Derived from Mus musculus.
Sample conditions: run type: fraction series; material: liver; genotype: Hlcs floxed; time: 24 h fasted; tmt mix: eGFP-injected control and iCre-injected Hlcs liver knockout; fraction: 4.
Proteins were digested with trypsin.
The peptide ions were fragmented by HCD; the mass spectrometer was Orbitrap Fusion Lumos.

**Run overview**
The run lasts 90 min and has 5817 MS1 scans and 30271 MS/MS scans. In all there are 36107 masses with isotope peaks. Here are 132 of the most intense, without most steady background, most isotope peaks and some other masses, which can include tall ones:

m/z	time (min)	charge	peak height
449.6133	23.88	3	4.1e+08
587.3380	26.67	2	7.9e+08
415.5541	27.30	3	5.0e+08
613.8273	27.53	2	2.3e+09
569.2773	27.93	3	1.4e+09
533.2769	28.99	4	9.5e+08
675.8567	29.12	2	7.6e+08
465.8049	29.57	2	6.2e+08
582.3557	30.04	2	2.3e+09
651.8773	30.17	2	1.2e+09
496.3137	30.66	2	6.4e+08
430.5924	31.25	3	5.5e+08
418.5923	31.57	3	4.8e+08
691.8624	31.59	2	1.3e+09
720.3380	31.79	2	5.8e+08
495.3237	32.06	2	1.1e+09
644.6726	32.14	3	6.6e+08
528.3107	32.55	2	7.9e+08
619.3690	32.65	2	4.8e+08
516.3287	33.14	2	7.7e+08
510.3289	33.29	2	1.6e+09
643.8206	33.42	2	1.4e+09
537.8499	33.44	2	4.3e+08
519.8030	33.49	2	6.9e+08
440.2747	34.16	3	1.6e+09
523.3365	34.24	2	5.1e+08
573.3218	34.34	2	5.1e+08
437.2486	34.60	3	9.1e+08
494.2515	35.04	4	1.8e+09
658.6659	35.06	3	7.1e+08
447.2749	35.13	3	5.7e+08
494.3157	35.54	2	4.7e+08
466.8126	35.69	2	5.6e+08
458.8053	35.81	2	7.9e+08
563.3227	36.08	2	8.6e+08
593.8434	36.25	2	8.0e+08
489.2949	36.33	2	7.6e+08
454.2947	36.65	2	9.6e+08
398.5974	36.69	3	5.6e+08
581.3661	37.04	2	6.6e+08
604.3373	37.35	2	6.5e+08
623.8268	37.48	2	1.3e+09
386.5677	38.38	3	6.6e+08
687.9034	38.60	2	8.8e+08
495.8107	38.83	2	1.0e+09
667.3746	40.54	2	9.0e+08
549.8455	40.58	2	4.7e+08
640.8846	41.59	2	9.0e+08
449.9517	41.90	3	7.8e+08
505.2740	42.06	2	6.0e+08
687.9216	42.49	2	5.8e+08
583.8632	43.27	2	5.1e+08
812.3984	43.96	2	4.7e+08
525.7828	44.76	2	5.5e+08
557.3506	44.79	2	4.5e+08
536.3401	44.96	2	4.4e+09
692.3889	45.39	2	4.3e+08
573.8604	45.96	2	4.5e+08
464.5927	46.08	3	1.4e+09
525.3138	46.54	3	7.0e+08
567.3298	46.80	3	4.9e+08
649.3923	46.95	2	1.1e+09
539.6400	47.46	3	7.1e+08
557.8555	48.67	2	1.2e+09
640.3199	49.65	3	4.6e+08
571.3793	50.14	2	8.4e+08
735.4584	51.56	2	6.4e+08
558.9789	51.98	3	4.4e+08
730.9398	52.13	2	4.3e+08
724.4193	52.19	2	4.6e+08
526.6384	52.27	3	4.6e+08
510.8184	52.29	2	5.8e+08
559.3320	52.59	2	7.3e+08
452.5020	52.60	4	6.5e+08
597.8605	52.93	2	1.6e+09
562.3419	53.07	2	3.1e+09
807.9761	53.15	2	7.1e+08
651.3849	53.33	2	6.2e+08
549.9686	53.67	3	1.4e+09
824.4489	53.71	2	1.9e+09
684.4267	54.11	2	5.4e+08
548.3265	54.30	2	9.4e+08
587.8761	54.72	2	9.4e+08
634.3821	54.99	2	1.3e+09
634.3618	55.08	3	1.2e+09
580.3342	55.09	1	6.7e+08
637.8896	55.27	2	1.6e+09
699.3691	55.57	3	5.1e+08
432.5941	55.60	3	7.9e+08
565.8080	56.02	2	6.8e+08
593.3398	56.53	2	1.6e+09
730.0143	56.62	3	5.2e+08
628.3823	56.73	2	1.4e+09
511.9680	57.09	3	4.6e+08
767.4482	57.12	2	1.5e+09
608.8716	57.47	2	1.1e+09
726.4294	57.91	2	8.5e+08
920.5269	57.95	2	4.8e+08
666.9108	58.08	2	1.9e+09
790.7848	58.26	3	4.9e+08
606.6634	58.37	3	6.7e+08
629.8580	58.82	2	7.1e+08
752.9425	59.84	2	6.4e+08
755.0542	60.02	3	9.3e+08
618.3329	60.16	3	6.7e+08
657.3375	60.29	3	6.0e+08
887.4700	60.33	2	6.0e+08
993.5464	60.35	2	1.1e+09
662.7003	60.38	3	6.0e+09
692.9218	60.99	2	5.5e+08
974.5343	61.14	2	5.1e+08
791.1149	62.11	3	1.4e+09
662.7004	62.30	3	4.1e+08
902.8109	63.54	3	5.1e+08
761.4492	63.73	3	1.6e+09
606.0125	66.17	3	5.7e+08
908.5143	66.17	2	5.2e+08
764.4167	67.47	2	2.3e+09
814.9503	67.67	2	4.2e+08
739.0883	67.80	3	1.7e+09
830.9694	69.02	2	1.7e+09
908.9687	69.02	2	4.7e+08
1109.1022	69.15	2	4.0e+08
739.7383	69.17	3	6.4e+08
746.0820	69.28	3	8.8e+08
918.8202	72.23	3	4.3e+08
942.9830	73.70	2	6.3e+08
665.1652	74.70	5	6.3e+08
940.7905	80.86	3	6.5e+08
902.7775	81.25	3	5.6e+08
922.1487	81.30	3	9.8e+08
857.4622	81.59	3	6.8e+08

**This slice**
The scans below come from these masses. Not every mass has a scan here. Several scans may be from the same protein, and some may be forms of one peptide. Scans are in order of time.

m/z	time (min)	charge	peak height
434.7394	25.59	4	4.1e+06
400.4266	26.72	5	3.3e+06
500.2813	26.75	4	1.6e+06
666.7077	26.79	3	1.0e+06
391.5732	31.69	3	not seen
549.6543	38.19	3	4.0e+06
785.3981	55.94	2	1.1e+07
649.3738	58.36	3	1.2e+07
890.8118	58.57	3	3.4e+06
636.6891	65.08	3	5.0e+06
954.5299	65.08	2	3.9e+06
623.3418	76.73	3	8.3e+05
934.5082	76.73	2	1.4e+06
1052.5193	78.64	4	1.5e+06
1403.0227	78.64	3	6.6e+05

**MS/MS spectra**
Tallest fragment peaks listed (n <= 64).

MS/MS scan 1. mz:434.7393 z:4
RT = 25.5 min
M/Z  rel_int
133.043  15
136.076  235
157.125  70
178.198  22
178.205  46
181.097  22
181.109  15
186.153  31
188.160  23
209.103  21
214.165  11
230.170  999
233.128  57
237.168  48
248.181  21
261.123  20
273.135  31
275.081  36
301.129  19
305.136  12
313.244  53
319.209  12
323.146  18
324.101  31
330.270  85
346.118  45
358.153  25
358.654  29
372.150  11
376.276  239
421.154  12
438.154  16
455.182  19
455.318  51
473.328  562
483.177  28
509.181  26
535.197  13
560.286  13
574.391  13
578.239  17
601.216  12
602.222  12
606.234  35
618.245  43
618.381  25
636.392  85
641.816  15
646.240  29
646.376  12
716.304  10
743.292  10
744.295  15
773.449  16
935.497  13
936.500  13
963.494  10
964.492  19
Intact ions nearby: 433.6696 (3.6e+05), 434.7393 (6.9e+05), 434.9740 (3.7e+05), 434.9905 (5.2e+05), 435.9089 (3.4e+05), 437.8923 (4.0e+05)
Peaks accounted for: {"y1 +K[TMT6plex]": 376.276, "y2 +P": 473.328, "y2++": 237.168, "y3 +Y": 636.392, "y4 +H": 773.449, "b2 +K[TMT6plex]P": 455.318, "b3 +Y": 618.381, "b6 +C[Carbamidomethyl]NA": 963.494, "a1": 330.270, "a6": 935.497, "NAH internal": 323.146, "C[Carbamidomethyl]NA internal": 346.118, "PYC[Carbamidomethyl] internal": 421.154, "C[Carbamidomethyl]NAH internal": 483.177, "YC[Carbamidomethyl]NA internal": 509.181, "PYC[Carbamidomethyl]N internal": 535.197, "PYC[Carbamidomethyl]NA internal": 606.234, "PYC[Carbamidomethyl]NAH internal": 743.292, "immonium C(cam)": 133.043, "immonium Y": 136.076, "intact tag": 230.170, "a6 isotope": 936.500}
Peptide matches: {"K[TMT6plex]PYC[Carbamidomethyl]NAHYPK[TMT6plex]": "high"}

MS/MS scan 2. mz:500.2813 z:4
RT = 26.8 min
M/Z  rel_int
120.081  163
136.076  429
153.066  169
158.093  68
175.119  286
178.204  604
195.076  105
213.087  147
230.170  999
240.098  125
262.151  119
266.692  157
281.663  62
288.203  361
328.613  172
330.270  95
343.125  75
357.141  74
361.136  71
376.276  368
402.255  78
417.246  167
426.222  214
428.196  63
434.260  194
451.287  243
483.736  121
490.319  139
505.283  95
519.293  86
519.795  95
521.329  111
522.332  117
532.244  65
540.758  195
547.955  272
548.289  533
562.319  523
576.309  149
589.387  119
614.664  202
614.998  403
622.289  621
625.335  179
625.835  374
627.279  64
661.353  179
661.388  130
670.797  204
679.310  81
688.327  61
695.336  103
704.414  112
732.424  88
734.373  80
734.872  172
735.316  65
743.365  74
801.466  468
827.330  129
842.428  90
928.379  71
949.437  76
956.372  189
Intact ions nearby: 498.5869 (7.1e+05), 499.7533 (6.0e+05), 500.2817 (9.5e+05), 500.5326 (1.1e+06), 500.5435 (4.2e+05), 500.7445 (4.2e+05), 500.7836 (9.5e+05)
Peaks accounted for: {"y1 +K[TMT6plex]": 376.276, "y2++ +R": 266.692, "b2 +[TMT6plex]-GF": 434.260, "b3 +Q": 562.319, "b4 +V": 661.388, "b5 +A": 732.424, "y6-NH3++": 519.293, "y8-NH3++": 625.335, "immonium F": 120.081, "intact tag": 230.170, "y6-NH3++ isotope": 519.795}
Peptide matches: {"[TMT6plex]-GFQVAPDRHNDRK[TMT6plex]": "very high"}

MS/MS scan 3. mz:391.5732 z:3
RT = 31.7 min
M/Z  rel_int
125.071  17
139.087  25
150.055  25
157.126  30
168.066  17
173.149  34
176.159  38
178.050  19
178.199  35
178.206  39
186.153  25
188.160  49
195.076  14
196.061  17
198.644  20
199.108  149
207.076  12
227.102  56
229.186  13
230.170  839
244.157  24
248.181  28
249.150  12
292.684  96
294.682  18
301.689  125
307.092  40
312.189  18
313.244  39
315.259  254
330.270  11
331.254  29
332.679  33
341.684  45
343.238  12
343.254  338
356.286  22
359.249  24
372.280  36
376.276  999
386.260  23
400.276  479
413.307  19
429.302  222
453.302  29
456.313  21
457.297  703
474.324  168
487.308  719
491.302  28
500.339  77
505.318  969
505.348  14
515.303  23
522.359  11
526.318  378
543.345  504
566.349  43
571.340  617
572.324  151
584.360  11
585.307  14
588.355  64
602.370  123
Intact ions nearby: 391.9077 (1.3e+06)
Peaks accounted for: {"y1 +K[TMT6plex]": 376.276, "y2 +E": 505.318, "y3 +P": 602.370, "y3++": 301.689, "b1 +[TMT6plex]-L": 343.254, "b2 +G": 400.276, "b3 +G": 457.297, "b4 +N": 571.340, "y1-NH3": 359.249, "y2-H2O": 487.308, "y2-H2O++": 244.157, "y3-H2O": 584.360, "y3-H2O++": 292.684, "a1": 315.259, "a2": 372.280, "a3": 429.302, "a4": 543.345, "PE-CO internal": 199.108, "PE internal": 227.102, "intact tag": 230.170}
Peptide matches: {"[TMT6plex]-LGGNPEK[TMT6plex]": "very high"}

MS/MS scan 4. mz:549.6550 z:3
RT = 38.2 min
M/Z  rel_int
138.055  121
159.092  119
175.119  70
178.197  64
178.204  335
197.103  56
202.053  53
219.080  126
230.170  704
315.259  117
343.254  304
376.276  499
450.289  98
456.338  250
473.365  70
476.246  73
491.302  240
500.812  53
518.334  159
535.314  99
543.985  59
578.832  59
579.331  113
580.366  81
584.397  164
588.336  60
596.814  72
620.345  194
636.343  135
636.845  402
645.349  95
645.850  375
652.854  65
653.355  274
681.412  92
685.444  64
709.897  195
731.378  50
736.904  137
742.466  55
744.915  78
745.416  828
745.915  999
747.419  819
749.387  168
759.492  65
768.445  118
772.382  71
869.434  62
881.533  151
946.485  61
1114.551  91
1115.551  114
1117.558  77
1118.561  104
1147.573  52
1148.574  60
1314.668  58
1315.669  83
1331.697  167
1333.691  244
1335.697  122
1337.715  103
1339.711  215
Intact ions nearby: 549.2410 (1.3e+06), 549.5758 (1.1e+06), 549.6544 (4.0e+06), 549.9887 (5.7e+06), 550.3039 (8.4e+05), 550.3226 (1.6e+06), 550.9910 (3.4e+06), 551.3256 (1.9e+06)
Peaks accounted for: {"y1 +K[TMT6plex]": 376.276, "y2 +D": 491.302, "y3 +E": 620.345, "y4 +E": 749.387, "y9++": 652.854, "b1 +[TMT6plex]-L": 343.254, "b2 +L": 456.338, "b3 +Q": 584.397, "b4 +T": 685.444, "b5 +G": 742.466, "b8++ +REE": 578.832, "b9++ +D": 636.343, "y4-H2O": 731.378, "b6-NH3": 881.533, "a1": 315.259, "intact tag": 230.170}
Peptide matches: {"[TMT6plex]-LLQTGREEDK[TMT6plex]": "very high"}

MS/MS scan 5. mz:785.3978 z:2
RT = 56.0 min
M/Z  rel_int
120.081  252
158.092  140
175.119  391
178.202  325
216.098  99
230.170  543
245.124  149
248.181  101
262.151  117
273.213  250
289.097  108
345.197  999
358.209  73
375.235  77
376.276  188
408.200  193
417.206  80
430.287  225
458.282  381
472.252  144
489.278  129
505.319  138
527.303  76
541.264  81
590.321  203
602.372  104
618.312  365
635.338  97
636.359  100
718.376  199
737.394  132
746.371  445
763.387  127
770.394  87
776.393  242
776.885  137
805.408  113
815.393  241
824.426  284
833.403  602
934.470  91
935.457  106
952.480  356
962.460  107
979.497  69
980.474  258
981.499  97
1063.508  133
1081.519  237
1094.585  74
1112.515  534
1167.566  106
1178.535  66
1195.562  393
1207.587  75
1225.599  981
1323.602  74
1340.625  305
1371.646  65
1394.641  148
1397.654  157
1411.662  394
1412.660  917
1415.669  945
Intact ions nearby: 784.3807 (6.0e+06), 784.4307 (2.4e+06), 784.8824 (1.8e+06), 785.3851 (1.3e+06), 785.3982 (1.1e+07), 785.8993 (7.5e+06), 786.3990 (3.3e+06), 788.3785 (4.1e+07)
Peaks accounted for: {"y1 +R": 175.119, "y2 +S": 262.151, "y3 +L": 375.235, "y4 +N": 489.278, "y5 +T": 590.321, "y6 +F": 737.394, "y7 +S": 824.426, "y8 +Q": 952.480, "y9 +C[Carbamidomethyl]": 1112.515, "y10 +I": 1225.599, "b1 +[TMT6plex]-D": 345.197, "b2 +I": 458.282, "b3 +C[Carbamidomethyl]": 618.312, "b4 +Q": 746.371, "b5 +S": 833.403, "b6 +F": 980.474, "b7 +T": 1081.519, "b8 +N": 1195.562, "y1-NH3": 158.092, "y2-NH3": 245.124, "y3-NH3": 358.209, "y4-NH3": 472.252, "y8-H2O": 934.470, "y8-NH3": 935.457, "y10-H2O": 1207.587, "b5-H2O": 815.393, "b6-H2O": 962.460, "b7-H2O": 1063.508, "b8-NH3": 1178.535, "a2": 430.287, "a4": 718.376, "a5": 805.408, "a8": 1167.566, "parent-H2O++": 776.393, "parent-NH3++": 776.885, "QS internal": 216.098, "C[Carbamidomethyl]Q internal": 289.097, "immonium F": 120.081, "intact tag": 230.170}
Peptide matches: {"[TMT6plex]-DIC[Carbamidomethyl]QSFTNLSR": "very high"}

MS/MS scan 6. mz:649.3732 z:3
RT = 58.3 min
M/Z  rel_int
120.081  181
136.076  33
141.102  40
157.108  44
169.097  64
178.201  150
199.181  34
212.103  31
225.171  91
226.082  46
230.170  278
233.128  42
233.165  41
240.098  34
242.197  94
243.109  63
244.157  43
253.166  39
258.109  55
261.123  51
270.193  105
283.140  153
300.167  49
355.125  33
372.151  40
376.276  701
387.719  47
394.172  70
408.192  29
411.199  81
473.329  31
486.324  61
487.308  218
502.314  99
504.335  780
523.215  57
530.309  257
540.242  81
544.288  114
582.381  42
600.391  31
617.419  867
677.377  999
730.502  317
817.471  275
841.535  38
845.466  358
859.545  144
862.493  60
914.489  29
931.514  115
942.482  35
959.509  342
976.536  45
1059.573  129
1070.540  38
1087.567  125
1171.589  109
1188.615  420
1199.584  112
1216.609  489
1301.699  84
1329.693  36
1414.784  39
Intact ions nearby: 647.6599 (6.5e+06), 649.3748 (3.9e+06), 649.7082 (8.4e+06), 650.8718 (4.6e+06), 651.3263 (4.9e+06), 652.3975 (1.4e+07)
Peaks accounted for: {"y1 +K[TMT6plex]": 376.276, "y2 +Q": 504.335, "y3 +L": 617.419, "y4 +I": 730.502, "y5 +E": 859.545, "b2 +RI": 270.193, "b4 +PY": 530.309, "b5 +F": 677.377, "b6++ +P": 387.719, "b7 +A": 845.466, "b8 +N": 959.509, "b9 +Q": 1087.567, "b9++": 544.288, "b10 +E": 1216.609, "b11 +I": 1329.693, "y2-H2O": 486.324, "y2-NH3": 487.308, "y2-NH3++": 244.157, "y3-NH3": 600.391, "y5-H2O": 841.535, "b2-NH3": 253.166, "b8-NH3": 942.482, "b9-NH3": 1070.540, "b10-NH3": 1199.584, "a2": 242.197, "a4": 502.314, "a7": 817.471, "a8": 931.514, "a9": 1059.573, "a10": 1188.615, "a11": 1301.699, "PA-CO internal": 141.102, "PA internal": 169.097, "PY-CO internal": 233.128, "QE-H2O internal": 240.098, "NQ internal": 243.109, "QE internal": 258.109, "PY internal": 261.123, "PAN internal": 283.140, "NQE internal": 372.151, "PYF internal": 408.192, "PANQ internal": 411.199, "PANQE internal": 540.242, "immonium F": 120.081, "immonium Y": 136.076, "intact tag": 230.170}
Peptide matches: {"RIPYFPANQEILQK[TMT6plex]": "very high"}

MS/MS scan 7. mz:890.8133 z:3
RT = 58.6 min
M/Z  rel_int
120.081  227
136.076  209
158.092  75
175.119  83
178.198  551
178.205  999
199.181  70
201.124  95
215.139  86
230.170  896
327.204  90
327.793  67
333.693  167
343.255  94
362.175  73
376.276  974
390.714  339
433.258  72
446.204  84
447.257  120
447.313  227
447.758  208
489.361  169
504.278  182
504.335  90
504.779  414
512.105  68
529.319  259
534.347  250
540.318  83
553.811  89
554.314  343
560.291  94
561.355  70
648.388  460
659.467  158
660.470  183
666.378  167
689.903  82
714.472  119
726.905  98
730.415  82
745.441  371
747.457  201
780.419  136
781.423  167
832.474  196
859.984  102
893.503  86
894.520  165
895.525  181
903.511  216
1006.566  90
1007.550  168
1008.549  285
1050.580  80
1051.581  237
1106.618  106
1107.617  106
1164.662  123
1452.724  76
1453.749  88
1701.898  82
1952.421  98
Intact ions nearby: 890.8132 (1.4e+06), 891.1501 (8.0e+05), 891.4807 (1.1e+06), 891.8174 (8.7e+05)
Peaks accounted for: {"y1 +K[TMT6plex]": 376.276, "y2 +A": 447.313, "y3 +S": 534.347, "y4 +N": 648.388, "y5 +V": 747.457, "y6 +F": 894.520, "b1 +[TMT6plex]-L": 343.255, "b3 +GE": 529.319, "b4 +H": 666.378, "b4++": 333.693, "b5 +N": 780.419, "b5++": 390.714, "b6 +I": 893.503, "b6++": 447.257, "b7 +N": 1007.550, "b7++": 504.278, "b8 +V": 1106.618, "b8++": 553.811, "INV internal": 327.204, "immonium F": 120.081, "intact tag": 230.170, "y6 isotope": 895.525, "b8 isotope": 1107.617}
Peptide matches: {"[TMT6plex]-LGEHNINVLEGNEQFVNSAK[TMT6plex]": "very high"}

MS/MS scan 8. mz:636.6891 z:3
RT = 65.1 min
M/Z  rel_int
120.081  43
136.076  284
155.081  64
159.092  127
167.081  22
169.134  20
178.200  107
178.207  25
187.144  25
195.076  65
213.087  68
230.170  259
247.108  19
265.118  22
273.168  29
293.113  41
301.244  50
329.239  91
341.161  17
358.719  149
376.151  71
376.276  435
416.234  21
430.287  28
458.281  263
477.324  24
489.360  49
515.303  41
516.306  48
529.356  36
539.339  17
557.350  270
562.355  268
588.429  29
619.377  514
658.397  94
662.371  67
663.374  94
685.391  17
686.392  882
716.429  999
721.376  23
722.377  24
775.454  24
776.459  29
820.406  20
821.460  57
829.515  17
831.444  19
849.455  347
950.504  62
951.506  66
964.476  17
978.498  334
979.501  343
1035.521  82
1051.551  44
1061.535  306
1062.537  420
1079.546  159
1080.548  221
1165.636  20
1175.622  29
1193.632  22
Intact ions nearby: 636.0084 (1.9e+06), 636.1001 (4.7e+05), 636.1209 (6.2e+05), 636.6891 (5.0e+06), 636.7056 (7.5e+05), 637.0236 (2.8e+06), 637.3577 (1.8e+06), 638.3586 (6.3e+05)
Peaks accounted for: {"y1 +K[TMT6plex]": 376.276, "y2 +W": 562.355, "y3 +G": 619.377, "y4 +P": 716.429, "y4++": 358.719, "y5 +L": 829.515, "b1 +[TMT6plex]-V": 329.239, "b2 +E": 458.281, "b3 +V": 557.350, "b4 +E": 686.392, "b5 +Y": 849.455, "b6 +E": 978.498, "b7 +T": 1079.546, "y2-NH3++": 273.168, "b3-H2O": 539.339, "b5-H2O": 831.444, "b7-H2O": 1061.535, "a1": 301.244, "a2": 430.287, "a3": 529.356, "a4": 658.397, "a5": 821.460, "a6": 950.504, "a7": 1051.551, "PG internal": 155.081, "EY-CO internal": 265.118, "EY internal": 293.113, "PGW internal": 341.161, "immonium Y": 136.076, "immonium W": 159.092, "intact tag": 230.170, "a6 isotope": 951.506, "b6 isotope": 979.501}
Peptide matches: {"[TMT6plex]-VEVEYETLPGWK[TMT6plex]": "very high"}

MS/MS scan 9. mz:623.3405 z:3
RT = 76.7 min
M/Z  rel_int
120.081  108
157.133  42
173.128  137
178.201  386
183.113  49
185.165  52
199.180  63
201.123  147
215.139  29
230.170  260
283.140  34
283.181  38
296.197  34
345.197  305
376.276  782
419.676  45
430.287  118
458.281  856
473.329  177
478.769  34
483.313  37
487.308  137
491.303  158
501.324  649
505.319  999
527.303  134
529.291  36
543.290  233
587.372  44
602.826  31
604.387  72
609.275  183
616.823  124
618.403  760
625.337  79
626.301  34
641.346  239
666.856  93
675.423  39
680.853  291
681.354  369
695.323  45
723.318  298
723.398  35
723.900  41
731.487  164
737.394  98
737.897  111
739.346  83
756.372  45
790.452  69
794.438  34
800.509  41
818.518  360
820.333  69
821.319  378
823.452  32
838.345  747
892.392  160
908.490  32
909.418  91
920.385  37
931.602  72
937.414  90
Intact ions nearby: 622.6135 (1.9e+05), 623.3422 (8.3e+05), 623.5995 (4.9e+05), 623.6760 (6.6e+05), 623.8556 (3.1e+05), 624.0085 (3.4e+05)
Peaks accounted for: {"y1 +K[TMT6plex]": 376.276, "y2 +E": 505.319, "y3 +L": 618.403, "y4 +L": 731.487, "y5 +S": 818.518, "y6 +L": 931.602, "b1 +[TMT6plex]-D": 345.197, "b2 +I": 458.281, "b3 +C[Trioxidation]": 609.275, "b4 +N": 723.318, "b5 +D": 838.345, "b6 +V": 937.414, "y2-H2O": 487.308, "y5-H2O": 800.509, "b5-H2O": 820.333, "b5-NH3": 821.319, "b6-NH3": 920.385, "a2": 430.287, "a4": 695.323, "a6": 909.418, "LS-CO internal": 173.128, "LS-H2O internal": 183.113, "LS internal": 201.123, "intact tag": 230.170}
Peptide matches: {"[TMT6plex]-DIC[Trioxidation]NDVLSLLEK[TMT6plex]": "high"}

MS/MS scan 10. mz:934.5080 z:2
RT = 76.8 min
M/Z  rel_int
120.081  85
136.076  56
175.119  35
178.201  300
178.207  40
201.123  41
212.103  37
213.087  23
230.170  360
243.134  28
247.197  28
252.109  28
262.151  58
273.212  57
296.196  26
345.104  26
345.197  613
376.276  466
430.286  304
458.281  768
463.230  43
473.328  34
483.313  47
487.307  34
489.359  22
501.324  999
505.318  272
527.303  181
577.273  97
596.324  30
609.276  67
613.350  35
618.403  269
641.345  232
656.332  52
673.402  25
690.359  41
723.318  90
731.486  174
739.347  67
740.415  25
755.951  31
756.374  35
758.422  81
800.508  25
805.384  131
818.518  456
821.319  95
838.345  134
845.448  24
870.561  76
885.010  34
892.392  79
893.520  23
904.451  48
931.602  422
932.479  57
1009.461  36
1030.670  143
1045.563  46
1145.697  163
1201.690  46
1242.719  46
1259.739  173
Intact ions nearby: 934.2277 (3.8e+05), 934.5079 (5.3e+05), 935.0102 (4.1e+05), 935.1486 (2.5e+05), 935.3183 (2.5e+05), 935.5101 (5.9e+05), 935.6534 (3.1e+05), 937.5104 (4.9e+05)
The same neutral mass as scan 9, at another charge and at about the same time. Recurring here: scan 9's b4, b5, y1, y2, y3, y4, y5 and y6.
Peaks accounted for: {"y1 +K[TMT6plex]": 376.276, "y2 +E": 505.318, "y3 +L": 618.403, "y4 +L": 731.486, "y5 +S": 818.518, "y6 +L": 931.602, "y7 +V": 1030.670, "y8 +D": 1145.697, "y9 +N": 1259.739, "b1 +[TMT6plex]-D": 345.197, "b2 +I": 458.281, "b3 +C[Trioxidation]": 609.276, "b4 +N": 723.318, "b5 +D": 838.345, "y2-H2O": 487.307, "y5-H2O": 800.508, "y9-NH3": 1242.719, "b5-NH3": 821.319, "a2": 430.286, "LS internal": 201.123, "LE internal": 243.134, "intact tag": 230.170}
Peptide matches: {"[TMT6plex]-DIC[Trioxidation]NDVLSLLEK[TMT6plex]": "high"}

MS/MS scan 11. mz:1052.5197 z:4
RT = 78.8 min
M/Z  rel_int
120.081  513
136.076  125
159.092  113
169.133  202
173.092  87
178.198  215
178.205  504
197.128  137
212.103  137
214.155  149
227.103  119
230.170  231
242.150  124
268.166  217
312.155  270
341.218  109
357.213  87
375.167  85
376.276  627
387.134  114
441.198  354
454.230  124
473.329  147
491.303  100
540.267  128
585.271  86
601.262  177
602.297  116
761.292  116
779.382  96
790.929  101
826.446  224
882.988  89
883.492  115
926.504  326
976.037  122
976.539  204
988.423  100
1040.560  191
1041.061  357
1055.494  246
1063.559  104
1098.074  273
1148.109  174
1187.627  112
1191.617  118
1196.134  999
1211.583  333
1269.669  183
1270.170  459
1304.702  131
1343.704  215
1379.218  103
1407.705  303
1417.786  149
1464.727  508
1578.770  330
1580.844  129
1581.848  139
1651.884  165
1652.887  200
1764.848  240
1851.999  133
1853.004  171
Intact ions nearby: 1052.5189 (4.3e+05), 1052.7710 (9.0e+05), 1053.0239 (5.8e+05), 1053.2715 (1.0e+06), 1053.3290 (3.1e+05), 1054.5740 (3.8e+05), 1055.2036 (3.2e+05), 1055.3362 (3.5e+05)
Peaks accounted for: {"y1 +K[TMT6plex]": 376.276, "y2 +D": 491.303, "y7": 1063.559, "y8 +Q": 1191.617, "y9 +L": 1304.702, "y10 +L": 1417.786, "y11 +Y": 1580.844, "y11++": 790.929, "y12 +A": 1651.884, "y12++": 826.446, "y13++ +I": 882.988, "y14 +S": 1851.999, "y14++": 926.504, "y15++ +V": 976.037, "y16++ +E": 1040.560, "y17++ +D": 1098.074, "y19++ +PV": 1196.134, "y20++ +F": 1269.669, "b2 +AT": 173.092, "b4 +IA": 357.213, "b6 +NM": 602.297, "b9 +C[Carbamidomethyl]PE": 988.423, "y19-NH3++": 1187.627, "b3-H2O": 268.166, "b5-NH3": 454.230, "b6-NH3": 585.271, "PV-CO internal": 169.133, "PV internal": 197.128, "LQ-CO internal": 214.155, "PE internal": 227.103, "LQ internal": 242.150, "PVD internal": 312.155, "C[Carbamidomethyl]PE internal": 387.134, "PVDE internal": 441.198, "PVDEV internal": 540.267, "immonium F": 120.081, "immonium Y": 136.076, "intact tag": 230.170, "y13++ isotope": 883.492, "y15++ isotope": 976.539, "y16++ isotope": 1041.061, "y20++ isotope": 1270.170, "y11 isotope": 1581.848, "y12 isotope": 1652.887, "y14 isotope": 1853.004}
Peptide matches: {"ATIANMC[Carbamidomethyl]PEYGATAAFFPVDEVSIAYLLQTGREEDK[TMT6plex]": "very high"}

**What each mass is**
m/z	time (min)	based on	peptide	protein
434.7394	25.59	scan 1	K[TMT6plex]PYC[Carbamidomethyl]NAHYPK[TMT6plex]	Lasp1 (or a close relative)
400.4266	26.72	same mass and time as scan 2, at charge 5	[TMT6plex]-GFQVAPDRHNDRK[TMT6plex]	Aco1
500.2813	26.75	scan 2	[TMT6plex]-GFQVAPDRHNDRK[TMT6plex]	Aco1
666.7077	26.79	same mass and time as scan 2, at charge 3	[TMT6plex]-GFQVAPDRHNDRK[TMT6plex]	Aco1
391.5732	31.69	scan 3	[TMT6plex]-LGGNPEK[TMT6plex]	Aco1
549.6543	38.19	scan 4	[TMT6plex]-LLQTGREEDK[TMT6plex]	Aco1
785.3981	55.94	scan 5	[TMT6plex]-DIC[Carbamidomethyl]QSFTNLSR	Cyp2c54
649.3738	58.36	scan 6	RIPYFPANQEILQK[TMT6plex]	Adss1
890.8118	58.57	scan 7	[TMT6plex]-LGEHNINVLEGNEQFVNSAK[TMT6plex]	Try4 (or a close relative)
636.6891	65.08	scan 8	[TMT6plex]-VEVEYETLPGWK[TMT6plex]	Adss1
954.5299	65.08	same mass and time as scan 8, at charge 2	[TMT6plex]-VEVEYETLPGWK[TMT6plex]	Adss1
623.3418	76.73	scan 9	[TMT6plex]-DIC[Trioxidation]NDVLSLLEK[TMT6plex]	Ywhaz
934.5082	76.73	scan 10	[TMT6plex]-DIC[Trioxidation]NDVLSLLEK[TMT6plex]	Ywhaz
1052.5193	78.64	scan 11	ATIANMC[Carbamidomethyl]PEYGATAAFFPVDEVSIAYLLQTGREEDK[TMT6plex]	Aco1
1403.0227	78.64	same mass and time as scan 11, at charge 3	ATIANMC[Carbamidomethyl]PEYGATAAFFPVDEVSIAYLLQTGREEDK[TMT6plex]	Aco1

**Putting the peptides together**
- Scans 2, 3, 4 and 11: 4 peptides of Cytoplasmic aconitate hydratase (Aco1, P28271). These scans cover residues 107-113, 294-329 and 401-413 of its 889 residues.
- Scans 6 and 8: 2 peptides of Adenylosuccinate synthetase isozyme 1 (Adss1, P28650). These scans cover residues 385-410 of its 457 residues.